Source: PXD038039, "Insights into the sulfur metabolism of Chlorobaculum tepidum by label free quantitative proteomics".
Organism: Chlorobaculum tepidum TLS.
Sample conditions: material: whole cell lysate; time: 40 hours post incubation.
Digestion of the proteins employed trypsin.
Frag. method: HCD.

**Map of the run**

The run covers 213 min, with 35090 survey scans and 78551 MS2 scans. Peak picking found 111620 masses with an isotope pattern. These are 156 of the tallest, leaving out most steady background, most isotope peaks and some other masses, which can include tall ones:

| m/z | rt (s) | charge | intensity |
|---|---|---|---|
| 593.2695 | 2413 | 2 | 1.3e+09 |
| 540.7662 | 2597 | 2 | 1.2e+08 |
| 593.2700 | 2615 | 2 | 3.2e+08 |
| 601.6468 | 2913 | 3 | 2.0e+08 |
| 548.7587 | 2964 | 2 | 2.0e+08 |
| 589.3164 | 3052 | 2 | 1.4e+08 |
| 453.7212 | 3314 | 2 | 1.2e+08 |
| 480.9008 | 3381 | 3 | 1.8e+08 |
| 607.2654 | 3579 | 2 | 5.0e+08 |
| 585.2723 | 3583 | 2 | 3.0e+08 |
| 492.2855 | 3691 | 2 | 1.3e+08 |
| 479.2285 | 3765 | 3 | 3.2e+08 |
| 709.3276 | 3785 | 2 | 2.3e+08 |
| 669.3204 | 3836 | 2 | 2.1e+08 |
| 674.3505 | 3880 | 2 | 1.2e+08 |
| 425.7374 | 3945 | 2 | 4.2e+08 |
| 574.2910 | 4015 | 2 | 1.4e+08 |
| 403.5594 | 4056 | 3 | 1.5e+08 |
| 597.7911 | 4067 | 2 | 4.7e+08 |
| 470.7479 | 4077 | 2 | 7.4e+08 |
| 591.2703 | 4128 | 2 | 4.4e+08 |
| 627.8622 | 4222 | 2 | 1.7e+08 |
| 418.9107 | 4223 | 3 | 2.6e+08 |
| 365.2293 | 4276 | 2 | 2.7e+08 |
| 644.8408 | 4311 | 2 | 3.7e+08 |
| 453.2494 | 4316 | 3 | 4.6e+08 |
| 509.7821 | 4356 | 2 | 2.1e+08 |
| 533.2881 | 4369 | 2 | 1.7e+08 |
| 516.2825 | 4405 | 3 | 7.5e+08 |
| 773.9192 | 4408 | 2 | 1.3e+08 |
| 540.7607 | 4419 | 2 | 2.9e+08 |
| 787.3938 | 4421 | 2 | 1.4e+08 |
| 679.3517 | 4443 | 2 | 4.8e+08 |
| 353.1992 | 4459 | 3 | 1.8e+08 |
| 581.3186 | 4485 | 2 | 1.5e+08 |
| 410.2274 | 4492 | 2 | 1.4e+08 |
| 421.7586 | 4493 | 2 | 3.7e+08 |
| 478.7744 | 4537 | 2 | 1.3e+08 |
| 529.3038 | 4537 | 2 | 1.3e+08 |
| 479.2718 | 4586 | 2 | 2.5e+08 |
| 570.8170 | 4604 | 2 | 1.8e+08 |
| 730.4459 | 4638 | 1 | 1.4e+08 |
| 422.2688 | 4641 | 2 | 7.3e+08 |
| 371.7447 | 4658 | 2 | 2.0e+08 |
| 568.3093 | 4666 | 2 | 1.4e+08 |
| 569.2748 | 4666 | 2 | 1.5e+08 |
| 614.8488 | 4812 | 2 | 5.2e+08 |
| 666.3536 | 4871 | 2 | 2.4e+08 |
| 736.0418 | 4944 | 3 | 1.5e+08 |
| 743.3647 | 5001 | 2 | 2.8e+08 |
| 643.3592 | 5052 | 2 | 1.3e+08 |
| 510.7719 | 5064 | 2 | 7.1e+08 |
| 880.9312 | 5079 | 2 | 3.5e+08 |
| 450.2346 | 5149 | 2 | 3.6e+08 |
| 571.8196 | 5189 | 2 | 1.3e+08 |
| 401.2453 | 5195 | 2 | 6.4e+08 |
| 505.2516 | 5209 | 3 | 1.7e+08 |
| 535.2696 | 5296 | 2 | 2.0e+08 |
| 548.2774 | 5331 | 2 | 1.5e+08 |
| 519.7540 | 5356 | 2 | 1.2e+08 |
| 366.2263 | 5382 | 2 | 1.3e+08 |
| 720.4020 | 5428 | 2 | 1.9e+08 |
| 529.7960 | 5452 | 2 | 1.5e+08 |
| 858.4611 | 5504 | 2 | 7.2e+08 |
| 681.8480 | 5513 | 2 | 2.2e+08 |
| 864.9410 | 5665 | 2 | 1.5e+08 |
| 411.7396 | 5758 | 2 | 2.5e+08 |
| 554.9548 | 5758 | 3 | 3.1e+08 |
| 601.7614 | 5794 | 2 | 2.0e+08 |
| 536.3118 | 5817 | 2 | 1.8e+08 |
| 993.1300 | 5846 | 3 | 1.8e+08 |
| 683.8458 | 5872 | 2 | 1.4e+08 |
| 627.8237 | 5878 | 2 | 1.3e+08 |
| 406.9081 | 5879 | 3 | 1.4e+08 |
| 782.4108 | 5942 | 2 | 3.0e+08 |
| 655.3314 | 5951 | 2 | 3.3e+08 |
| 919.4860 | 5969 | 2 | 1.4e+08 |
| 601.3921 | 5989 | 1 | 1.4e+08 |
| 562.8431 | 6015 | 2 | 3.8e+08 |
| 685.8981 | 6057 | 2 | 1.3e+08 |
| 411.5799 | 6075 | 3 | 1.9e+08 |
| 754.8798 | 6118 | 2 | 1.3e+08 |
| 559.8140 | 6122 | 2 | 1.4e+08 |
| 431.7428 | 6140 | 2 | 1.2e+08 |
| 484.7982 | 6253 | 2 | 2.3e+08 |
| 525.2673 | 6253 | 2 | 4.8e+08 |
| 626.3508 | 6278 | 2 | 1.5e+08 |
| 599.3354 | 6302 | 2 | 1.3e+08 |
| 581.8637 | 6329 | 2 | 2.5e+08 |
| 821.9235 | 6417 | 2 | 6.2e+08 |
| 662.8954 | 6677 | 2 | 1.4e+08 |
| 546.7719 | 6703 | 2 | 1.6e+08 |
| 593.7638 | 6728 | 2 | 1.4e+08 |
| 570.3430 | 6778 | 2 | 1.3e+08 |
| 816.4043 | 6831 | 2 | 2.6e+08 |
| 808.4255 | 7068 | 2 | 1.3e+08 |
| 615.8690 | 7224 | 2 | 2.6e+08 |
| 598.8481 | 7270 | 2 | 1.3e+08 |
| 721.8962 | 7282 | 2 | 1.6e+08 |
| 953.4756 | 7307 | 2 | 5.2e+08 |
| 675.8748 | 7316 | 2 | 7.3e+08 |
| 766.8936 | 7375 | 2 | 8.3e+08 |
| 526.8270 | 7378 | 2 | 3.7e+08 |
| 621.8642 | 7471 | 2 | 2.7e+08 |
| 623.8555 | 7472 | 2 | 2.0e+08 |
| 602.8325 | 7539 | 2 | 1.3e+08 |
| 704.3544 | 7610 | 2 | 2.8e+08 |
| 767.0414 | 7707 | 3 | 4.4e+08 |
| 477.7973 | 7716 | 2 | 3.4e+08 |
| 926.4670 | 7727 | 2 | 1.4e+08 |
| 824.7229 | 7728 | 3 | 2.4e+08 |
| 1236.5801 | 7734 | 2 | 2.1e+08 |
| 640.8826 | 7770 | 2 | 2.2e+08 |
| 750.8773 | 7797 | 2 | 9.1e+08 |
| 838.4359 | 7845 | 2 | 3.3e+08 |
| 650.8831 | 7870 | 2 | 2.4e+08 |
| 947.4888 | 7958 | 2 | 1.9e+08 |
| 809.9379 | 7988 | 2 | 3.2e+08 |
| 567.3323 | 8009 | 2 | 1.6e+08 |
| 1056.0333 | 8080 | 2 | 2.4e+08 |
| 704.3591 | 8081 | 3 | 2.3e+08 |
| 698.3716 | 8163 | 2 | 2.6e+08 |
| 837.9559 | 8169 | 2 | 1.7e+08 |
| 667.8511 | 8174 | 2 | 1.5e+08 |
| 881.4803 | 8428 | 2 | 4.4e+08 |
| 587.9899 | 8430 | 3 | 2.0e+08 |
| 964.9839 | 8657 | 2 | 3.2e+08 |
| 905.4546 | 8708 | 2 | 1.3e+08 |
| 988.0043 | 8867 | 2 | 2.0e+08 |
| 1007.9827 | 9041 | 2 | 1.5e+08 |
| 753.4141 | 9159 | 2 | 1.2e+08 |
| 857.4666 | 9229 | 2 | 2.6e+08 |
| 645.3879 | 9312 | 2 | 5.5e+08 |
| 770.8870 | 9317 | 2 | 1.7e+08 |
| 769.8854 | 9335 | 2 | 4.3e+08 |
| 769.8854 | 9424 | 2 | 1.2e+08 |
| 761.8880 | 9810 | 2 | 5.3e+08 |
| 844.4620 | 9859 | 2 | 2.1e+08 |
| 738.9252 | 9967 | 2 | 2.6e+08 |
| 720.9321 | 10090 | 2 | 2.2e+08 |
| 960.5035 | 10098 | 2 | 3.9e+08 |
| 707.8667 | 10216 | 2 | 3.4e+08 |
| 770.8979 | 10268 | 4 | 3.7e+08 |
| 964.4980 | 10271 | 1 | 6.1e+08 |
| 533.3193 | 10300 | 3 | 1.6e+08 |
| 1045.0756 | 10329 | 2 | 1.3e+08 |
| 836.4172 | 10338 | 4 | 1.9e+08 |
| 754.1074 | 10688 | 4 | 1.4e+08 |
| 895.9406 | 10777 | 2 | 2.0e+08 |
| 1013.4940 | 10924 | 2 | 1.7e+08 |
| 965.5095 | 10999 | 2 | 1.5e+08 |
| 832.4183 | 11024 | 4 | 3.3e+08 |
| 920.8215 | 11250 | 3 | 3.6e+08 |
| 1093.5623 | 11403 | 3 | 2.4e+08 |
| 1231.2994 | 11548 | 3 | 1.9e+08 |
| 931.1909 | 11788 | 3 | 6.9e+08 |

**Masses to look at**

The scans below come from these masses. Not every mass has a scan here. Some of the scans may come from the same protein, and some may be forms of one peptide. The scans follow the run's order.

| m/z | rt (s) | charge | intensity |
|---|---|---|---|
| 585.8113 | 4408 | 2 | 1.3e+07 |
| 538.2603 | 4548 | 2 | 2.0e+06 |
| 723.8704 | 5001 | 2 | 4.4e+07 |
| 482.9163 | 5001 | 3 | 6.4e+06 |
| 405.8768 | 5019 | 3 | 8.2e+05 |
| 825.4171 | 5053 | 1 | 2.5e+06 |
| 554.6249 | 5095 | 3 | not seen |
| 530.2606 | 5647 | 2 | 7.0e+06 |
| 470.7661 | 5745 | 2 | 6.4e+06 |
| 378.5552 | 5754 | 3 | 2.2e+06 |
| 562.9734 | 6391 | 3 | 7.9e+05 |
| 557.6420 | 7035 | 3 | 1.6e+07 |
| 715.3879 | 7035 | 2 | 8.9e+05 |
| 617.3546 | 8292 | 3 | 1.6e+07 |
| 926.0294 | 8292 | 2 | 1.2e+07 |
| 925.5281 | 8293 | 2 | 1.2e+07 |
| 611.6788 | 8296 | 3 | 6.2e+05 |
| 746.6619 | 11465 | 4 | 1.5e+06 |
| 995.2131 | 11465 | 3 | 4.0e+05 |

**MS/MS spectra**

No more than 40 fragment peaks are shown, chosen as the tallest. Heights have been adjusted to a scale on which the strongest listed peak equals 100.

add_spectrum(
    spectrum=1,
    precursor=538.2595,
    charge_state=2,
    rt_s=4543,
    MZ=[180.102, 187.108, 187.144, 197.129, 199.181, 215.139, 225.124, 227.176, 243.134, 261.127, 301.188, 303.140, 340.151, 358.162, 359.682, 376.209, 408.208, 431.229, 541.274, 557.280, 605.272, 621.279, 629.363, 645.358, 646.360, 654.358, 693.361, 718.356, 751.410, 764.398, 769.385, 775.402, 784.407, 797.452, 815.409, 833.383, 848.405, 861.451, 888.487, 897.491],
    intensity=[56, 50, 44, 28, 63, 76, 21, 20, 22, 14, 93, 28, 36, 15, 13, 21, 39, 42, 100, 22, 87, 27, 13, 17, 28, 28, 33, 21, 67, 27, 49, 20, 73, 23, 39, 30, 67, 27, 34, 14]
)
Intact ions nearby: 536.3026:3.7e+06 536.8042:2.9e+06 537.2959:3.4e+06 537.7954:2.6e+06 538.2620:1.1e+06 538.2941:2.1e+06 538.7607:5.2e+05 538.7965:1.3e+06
Peaks accounted for: 605.272: y5, 303.140: y5²⁺, 718.356: y6, 359.682: y6²⁺, 833.383: y7, 243.134: b2, 358.162: b3, 541.274: y5-CH4SO, 654.358: y6-CH4SO, 769.385: y7-CH4SO, 225.124: b2-H2O, 340.151: b3-H2O, 215.139: a2
Sequences that fit:
#1 EIDLPEGM(ox)R (0.90)
Protein: Protein QmcA (CT0796, Q8KE93)

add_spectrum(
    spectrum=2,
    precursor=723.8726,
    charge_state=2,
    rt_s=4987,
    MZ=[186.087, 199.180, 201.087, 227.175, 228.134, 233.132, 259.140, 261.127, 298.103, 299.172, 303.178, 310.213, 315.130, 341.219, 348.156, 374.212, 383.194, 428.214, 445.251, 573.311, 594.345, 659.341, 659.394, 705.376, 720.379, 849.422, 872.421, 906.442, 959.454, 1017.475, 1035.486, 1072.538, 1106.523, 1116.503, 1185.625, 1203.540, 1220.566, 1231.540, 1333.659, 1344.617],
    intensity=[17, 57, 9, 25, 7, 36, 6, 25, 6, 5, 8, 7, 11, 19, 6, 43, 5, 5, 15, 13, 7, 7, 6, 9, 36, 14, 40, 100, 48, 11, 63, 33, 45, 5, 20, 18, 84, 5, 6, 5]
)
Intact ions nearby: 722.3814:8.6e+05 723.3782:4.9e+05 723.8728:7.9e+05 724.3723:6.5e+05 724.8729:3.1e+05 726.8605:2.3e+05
Peaks accounted for: 303.178: y2, 374.212: y3, 445.251: y4, 573.311: y5, 720.379: y6, 849.422: y7, 906.442: y8, 1035.486: y9, 1106.523: y10, 1220.566: y11, 1333.659: y12, 227.175: b2, 341.219: b3, 1017.475: y9-H2O, 1203.540: y11-NH3, 199.180: a2, 186.087: internal NA, 201.087: internal AE, 228.134: internal IN, 299.172: internal INA, 315.130: internal NAE, 428.214: internal INAE
Sequences that fit:
#1 IINAEGEFQAAQR (0.99)
Protein: Protein QmcA (CT0796, Q8KE93)
Apparently also in the isolation window: M(ox)ILLSPQEQQSR/2 at m/z 723.37, with 261.127: b2, 872.421: y7, 959.454: y8, 1072.538: y9, 1185.625: y10

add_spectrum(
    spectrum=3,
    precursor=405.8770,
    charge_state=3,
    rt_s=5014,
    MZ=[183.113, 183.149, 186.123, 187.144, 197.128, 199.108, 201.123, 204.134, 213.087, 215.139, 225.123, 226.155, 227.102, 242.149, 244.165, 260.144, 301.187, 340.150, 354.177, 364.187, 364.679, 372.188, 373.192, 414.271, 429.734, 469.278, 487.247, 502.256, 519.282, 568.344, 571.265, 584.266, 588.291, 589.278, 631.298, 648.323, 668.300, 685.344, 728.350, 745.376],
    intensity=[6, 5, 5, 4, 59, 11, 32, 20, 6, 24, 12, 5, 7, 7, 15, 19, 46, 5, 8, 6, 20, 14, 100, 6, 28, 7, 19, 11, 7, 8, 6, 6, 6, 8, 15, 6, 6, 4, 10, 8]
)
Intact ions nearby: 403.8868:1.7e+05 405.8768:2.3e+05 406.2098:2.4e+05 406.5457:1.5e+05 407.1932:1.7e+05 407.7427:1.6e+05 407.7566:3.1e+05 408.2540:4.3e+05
Relative to scan 1, the neutral mass is about 140.10 Da heavier. Shifted by that mass, divided by the ion's charge: scan 1's y5 to 745.376 (y6 here), y5²⁺ to 373.192 (y6²⁺ here), y6²⁺ to 429.734 (y7²⁺ here).
Peaks accounted for: 519.282: y4, 260.144: y4²⁺, 648.323: y5, 745.376: y6, 373.192: y6²⁺, 429.734: y7²⁺, 487.247: y8²⁺, 502.256: y4-NH3, 631.298: y5-NH3, 728.350: y6-NH3, 364.187: y6-H2O²⁺, 364.679: y6-NH3²⁺, 225.123: b2-H2O, 340.150: b3-H2O, 215.139: a2, 199.108: internal PE-CO, 227.102: internal PE, 571.265: internal PEGMR
Sequences that fit:
#1 EIDLPEGMRR (0.99)
Protein: Protein QmcA (CT0796, Q8KE93)
Apparently also in the isolation window: GDKAPDFALPGK/3 at m/z 405.88, with 204.134: y2, 301.187: y3, 372.188: b4, 414.271: y4, 584.266: b6

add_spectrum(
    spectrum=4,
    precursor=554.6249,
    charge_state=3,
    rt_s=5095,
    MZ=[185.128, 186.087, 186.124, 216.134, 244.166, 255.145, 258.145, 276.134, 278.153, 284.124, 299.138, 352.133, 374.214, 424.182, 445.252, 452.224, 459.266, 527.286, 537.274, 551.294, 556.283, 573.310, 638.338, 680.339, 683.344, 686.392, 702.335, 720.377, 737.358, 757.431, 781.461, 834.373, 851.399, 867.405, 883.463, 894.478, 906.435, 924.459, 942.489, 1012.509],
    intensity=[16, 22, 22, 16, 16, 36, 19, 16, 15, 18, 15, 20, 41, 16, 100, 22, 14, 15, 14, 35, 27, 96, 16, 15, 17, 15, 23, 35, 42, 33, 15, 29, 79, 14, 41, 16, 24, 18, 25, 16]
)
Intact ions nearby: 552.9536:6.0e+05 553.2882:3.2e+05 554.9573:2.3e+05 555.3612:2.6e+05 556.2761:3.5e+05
Relative to scan 2, the neutral mass is about 215.12 Da heavier. Recurring here: that scan's y3, y4, y5, y6 and y8.
Peaks accounted for: 374.214: y3, 445.252: y4, 573.310: y5, 720.377: y6, 906.435: y8, 216.134: b2, 942.489: b9, 556.283: y5-NH3
Sequences that fit:
#1 SKIINAEGEFQAAQR (0.99)
Protein: Protein QmcA (CT0796, Q8KE93)

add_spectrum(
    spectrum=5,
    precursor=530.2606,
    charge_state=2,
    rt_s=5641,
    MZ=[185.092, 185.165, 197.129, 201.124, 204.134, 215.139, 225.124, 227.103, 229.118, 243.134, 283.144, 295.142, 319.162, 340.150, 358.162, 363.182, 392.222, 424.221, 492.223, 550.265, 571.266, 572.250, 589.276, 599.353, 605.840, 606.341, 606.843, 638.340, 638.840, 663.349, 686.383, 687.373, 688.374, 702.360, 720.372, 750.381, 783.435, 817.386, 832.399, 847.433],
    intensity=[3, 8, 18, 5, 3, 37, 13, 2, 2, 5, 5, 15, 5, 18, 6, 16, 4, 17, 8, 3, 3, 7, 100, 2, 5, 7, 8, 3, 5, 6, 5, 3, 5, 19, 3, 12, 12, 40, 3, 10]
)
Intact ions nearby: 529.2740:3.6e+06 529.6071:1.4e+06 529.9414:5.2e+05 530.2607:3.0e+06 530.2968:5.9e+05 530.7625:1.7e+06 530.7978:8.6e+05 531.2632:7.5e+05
Against scan 1, the neutral mass is about 16.00 Da lighter. The peaks in common include scan 1's b2 and b3. Shifted by that mass, divided by the ion's charge: that scan's y5 to 589.276, y5²⁺ to 295.142, y6 to 702.360, y7 to 817.386.
Peaks accounted for: 363.182: y3, 492.223: y4, 589.276: y5, 295.142: y5²⁺, 702.360: y6, 817.386: y7, 243.134: b2, 358.162: b3, 571.266: y5-H2O, 572.250: y5-NH3, 225.124: b2-H2O, 340.150: b3-H2O, 215.139: a2, 201.124: internal ID-CO, 227.103: internal PE, 229.118: internal ID
Sequences that fit:
#1 EIDLPEGMR (0.99)
Protein: Protein QmcA (CT0796, Q8KE93)

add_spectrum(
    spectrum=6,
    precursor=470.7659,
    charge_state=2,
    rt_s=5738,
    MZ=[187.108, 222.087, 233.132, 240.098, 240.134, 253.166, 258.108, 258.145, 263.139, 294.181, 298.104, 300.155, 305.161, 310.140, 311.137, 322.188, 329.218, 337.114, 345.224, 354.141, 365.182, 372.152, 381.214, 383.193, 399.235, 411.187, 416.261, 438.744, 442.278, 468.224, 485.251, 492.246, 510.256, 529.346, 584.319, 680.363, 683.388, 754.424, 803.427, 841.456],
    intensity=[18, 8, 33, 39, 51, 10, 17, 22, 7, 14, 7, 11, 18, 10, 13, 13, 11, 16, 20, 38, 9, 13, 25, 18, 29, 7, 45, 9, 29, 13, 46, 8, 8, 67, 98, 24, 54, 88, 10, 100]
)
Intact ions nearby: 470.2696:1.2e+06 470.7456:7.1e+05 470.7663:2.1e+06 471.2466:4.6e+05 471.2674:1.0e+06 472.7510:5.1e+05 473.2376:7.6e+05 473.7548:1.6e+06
Peaks accounted for: 322.188: y2, 485.251: y3, 584.319: y4, 683.388: y5, 754.424: y6, 841.456: y7, 187.108: b2, 258.145: b3, 305.161: y2-NH3, 468.224: y3-NH3, 240.134: b3-H2O, 263.139: internal VY, 311.137: internal YF
Sequences that fit:
#1 VSAVVYFR (0.99)
Protein: Protein QmcA (CT0796, Q8KE93)

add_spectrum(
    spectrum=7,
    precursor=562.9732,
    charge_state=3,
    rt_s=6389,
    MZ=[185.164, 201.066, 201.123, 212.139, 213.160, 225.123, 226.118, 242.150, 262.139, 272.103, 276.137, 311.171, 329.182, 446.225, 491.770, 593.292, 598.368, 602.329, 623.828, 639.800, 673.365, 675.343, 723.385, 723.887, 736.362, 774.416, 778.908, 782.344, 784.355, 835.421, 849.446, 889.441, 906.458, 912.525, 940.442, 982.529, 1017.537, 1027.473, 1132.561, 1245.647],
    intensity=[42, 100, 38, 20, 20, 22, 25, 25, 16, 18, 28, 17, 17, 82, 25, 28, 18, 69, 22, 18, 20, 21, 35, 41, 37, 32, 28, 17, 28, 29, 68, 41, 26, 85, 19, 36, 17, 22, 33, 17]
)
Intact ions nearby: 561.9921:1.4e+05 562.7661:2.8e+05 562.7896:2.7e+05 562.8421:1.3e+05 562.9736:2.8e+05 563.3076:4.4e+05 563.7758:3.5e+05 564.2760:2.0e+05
Peaks accounted for: 602.329: y5, 673.365: y6, 774.416: y7, 889.441: y8, 1017.537: y9, 1132.561: y10, 1245.647: y11, 723.385: y13²⁺, 242.150: b2, 329.182: b3, 778.908: y14-NH3²⁺, 225.123: b2-NH3, 311.171: b3-H2O, 723.887: y13²⁺ M+1
Sequences that fit:
#1 IQSILDKDTAPW(ox)GVK (0.70)
#2 anything else (0.30)
Protein: Protein QmcA (CT0796, Q8KE93), if the peptide is right

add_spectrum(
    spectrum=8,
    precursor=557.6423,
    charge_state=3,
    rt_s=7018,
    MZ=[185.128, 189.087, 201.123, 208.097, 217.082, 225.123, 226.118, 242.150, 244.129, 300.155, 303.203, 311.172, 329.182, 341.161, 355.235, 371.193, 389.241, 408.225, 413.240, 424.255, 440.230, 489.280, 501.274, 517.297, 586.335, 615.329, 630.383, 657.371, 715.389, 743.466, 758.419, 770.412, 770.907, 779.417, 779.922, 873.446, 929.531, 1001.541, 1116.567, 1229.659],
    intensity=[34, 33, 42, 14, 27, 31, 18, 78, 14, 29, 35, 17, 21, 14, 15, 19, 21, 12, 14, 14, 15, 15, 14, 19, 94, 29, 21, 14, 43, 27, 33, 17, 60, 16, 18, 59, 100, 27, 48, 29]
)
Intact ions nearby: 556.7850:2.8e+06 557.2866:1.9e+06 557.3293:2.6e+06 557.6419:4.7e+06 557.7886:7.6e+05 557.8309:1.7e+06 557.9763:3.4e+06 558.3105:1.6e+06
Peaks accounted for: 303.203: y3, 489.280: y4, 586.335: y5, 657.371: y6, 758.419: y7, 873.446: y8, 1001.541: y9, 501.274: y9²⁺, 1116.567: y10, 1229.659: y11, 615.329: y11²⁺, 715.389: y13²⁺, 779.417: y14²⁺, 242.150: b2, 329.182: b3, 770.412: y14-H2O²⁺, 770.907: y14-NH3²⁺, 225.123: b2-NH3, 311.172: b3-H2O, 424.255: b4-H2O, 189.087: internal DT-CO, 201.123: internal SI, 217.082: internal DT, 244.129: internal DK, 341.161: internal PWG, 440.230: internal PWGV, 779.922: y14²⁺ M+1
Sequences that fit:
#1 IQSILDKDTAPWGVK (0.99)
Protein: Protein QmcA (CT0796, Q8KE93)

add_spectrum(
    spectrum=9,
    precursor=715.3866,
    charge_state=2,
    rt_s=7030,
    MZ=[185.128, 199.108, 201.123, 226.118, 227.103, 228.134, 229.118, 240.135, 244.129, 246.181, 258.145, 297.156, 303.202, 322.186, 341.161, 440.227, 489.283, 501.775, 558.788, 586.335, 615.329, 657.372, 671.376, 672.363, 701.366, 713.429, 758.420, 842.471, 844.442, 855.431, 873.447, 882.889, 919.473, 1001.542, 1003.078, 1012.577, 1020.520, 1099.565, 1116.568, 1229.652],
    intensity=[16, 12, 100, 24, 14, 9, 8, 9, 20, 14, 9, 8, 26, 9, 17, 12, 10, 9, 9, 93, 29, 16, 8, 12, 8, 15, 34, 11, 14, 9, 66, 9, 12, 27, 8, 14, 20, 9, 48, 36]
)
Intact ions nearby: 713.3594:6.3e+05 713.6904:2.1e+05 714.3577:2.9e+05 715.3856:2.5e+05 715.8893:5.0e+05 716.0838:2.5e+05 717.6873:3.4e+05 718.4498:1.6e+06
Against scan 8, this peptide measures about 241.15 Da lighter. The two peak together, so the shorter may have broken off the longer in the ion source. The peaks in common include scan 8's y5, y6, y7, y8, y9, y10, y11 and y11²⁺.
Peaks accounted for: 246.181: y2, 303.202: y3, 489.283: y4, 586.335: y5, 657.372: y6, 758.420: y7, 873.447: y8, 1001.542: y9, 1116.568: y10, 558.788: y10²⁺, 1229.652: y11, 615.329: y11²⁺, 201.123: b2, 672.363: b6, 844.442: b8, 855.431: y8-H2O, 229.118: internal LD, 244.129: internal DK, 341.161: internal PWG, 440.227: internal PWGV
Sequences that fit:
#1 SILDKDTAPWGVK (0.99)
Protein: Protein QmcA (CT0796, Q8KE93)

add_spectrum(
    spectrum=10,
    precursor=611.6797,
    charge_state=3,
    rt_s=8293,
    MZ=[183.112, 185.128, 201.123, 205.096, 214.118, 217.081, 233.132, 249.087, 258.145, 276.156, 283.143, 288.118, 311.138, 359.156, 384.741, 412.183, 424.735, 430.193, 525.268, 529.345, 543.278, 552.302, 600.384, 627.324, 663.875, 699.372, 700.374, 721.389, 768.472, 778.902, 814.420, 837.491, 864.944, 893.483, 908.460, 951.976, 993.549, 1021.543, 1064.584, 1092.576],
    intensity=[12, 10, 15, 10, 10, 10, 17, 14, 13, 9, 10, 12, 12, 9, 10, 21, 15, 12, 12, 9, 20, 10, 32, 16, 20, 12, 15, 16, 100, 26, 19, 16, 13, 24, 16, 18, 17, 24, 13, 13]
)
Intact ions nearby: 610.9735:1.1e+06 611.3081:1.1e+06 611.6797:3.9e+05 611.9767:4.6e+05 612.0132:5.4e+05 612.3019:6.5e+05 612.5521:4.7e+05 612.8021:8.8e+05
Peaks accounted for: 529.345: y4, 600.384: y5, 768.472: y7, 384.741: y7²⁺, 993.549: y9, 1064.584: y10, 201.123: b2, 543.278: b6, 424.735: y8-NH3²⁺, 183.112: b2-H2O, 525.268: b6-H2O, 214.118: internal AAA, 288.118: internal SEA, 359.156: internal SEAA
Sequences that fit:
#1 ISEAAAIIAQN(-nh3)PAALQLR (0.30)
#2 ISEAAAIIAQ(-nh3)NPAALQLR (0.10)
#3 anything else (0.60)
The peaks do not settle the modification site.
Protein: Protein QmcA (CT0796, Q8KE93), if the peptide is right

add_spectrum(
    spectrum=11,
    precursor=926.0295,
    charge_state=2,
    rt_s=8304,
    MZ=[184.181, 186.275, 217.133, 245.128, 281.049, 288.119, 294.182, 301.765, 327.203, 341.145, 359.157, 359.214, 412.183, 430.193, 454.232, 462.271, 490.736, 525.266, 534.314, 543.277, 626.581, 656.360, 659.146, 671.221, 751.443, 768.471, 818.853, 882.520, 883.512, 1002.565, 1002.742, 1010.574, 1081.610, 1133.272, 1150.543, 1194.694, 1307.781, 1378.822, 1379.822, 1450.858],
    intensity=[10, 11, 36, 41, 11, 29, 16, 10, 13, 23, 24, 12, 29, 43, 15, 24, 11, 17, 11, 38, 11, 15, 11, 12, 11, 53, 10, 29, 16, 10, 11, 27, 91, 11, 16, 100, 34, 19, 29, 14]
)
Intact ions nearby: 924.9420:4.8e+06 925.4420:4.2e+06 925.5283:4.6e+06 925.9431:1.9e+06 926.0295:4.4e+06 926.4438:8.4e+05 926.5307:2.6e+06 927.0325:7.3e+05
Peaks accounted for: 768.471: y7, 882.520: y8, 1010.574: y9, 1081.610: y10, 1194.694: y11, 1307.781: y12, 1378.822: y13, 543.277: b6, 656.360: b7, 454.232: b5-H2O, 525.266: b6-H2O, 288.119: internal SEA, 327.203: internal AAAI, 359.157: internal SEAA, 1379.822: y13 M+1
Sequences that fit:
#1 ISEAAAIIAQNPAALQLR via the M+1 peak (0.90)
Protein: Protein QmcA (CT0796, Q8KE93)

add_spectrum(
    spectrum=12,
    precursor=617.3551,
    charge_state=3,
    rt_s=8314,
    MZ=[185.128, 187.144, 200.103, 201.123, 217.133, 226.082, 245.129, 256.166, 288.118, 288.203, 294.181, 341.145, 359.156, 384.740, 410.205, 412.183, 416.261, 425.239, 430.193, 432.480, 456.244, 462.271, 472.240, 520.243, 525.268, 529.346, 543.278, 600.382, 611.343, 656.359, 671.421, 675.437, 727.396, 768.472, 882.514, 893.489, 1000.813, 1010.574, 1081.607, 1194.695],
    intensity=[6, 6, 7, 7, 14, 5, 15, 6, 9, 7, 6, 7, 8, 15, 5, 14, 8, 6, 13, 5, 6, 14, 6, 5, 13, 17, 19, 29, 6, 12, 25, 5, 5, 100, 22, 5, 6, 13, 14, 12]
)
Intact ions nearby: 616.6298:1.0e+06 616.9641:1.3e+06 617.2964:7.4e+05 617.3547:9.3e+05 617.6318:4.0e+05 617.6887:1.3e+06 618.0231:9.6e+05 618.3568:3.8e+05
Peaks accounted for: 288.203: y2, 416.261: y3, 529.346: y4, 600.382: y5, 671.421: y6, 768.472: y7, 384.740: y7²⁺, 882.514: y8, 1010.574: y9, 1081.607: y10, 1194.695: y11, 201.123: b2, 472.240: b5, 543.278: b6, 656.359: b7, 525.268: b6-H2O, 185.128: internal AI, 200.103: internal AQ, 256.166: internal AAI, 288.118: internal SEA, 359.156: internal SEAA
Sequences that fit:
#1 ISEAAAIIAQNPAALQLR (0.99)
Protein: Protein QmcA (CT0796, Q8KE93)

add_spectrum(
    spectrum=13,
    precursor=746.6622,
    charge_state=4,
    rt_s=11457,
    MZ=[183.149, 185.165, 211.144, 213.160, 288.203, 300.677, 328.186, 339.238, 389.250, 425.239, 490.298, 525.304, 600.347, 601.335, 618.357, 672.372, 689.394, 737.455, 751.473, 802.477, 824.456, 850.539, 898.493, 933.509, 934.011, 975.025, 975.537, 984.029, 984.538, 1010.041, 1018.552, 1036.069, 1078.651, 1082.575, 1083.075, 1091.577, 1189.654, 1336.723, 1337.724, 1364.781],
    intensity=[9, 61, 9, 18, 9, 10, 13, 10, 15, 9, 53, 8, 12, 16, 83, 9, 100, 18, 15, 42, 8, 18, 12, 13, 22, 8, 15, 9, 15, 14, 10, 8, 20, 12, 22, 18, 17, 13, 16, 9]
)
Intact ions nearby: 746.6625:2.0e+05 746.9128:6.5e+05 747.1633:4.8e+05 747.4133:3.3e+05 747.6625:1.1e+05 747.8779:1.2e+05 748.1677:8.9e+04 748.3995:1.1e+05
Peaks accounted for: 288.203: y2, 389.250: y3, 490.298: y4, 618.357: y5, 689.394: y6, 802.477: y7, 1189.654: y11, 1336.723: y12, 213.160: b2, 328.186: b3, 425.239: b4, 737.455: b7, 850.539: b8, 1078.651: b10, 824.456: b15²⁺, 933.509: b17²⁺, 984.029: b18²⁺, 1091.577: b20²⁺, 600.347: y5-H2O, 601.335: y5-NH3, 300.677: y5-H2O²⁺, 672.372: y6-NH3, 975.025: b18-H2O²⁺, 1018.552: b19-H2O²⁺, 1082.575: b20-H2O²⁺, 1083.075: b20-NH3²⁺, 185.165: a2, 183.149: internal PI-CO, 211.144: internal PI, 339.238: internal PIK, 934.011: b17²⁺ M+1, 984.538: b18²⁺ M+1, 1337.724: y12 M+1
Sequences that fit:
#1 VIDPIKAIIDVADFHFATSQLAQTTLR (0.99)
Protein: Protein QmcA (CT0796, Q8KE93)

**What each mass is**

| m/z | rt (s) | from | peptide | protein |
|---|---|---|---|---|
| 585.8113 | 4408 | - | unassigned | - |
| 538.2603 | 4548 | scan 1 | EIDLPEGM(ox)R | Protein QmcA (Q8KE93) |
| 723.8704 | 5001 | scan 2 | IINAEGEFQAAQR | Protein QmcA (Q8KE93) |
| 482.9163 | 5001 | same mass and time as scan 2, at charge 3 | IINAEGEFQAAQR | Protein QmcA (Q8KE93) |
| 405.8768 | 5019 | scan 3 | EIDLPEGMRR | Protein QmcA (Q8KE93) |
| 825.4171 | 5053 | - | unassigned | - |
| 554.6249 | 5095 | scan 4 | SKIINAEGEFQAAQR | Protein QmcA (Q8KE93) |
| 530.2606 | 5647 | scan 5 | EIDLPEGMR | Protein QmcA (Q8KE93) |
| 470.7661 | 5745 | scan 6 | VSAVVYFR | Protein QmcA (Q8KE93) |
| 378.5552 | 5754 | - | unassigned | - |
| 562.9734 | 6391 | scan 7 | IQSILDKDTAPW(ox)GVK (uncertain) | Protein QmcA (Q8KE93), if the peptide is right |
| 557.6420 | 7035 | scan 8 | IQSILDKDTAPWGVK | Protein QmcA (Q8KE93) |
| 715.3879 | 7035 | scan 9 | SILDKDTAPWGVK | Protein QmcA (Q8KE93) |
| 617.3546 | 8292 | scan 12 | ISEAAAIIAQNPAALQLR | Protein QmcA (Q8KE93) |
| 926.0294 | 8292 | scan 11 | ISEAAAIIAQNPAALQLR via the M+1 peak | Protein QmcA (Q8KE93) |
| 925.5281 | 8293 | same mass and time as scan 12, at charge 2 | ISEAAAIIAQNPAALQLR | Protein QmcA (Q8KE93) |
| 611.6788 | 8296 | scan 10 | ISEAAAIIAQN(-nh3)PAALQLR (only a guess) | Protein QmcA (Q8KE93), if the peptide is right |
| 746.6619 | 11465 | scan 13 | VIDPIKAIIDVADFHFATSQLAQTTLR | Protein QmcA (Q8KE93) |
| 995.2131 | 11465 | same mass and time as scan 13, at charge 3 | VIDPIKAIIDVADFHFATSQLAQTTLR | Protein QmcA (Q8KE93) |

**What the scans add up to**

- Scans 1, 2, 3, 4, 5, 6, 8, 9, 11, 12 and 13: 9 peptides of Protein QmcA (CT0796, Q8KE93). These scans cover residues 83-117, 139-153, 161-170 and 184-216 of its 249 residues. Scans 7 and 10 may belong here too.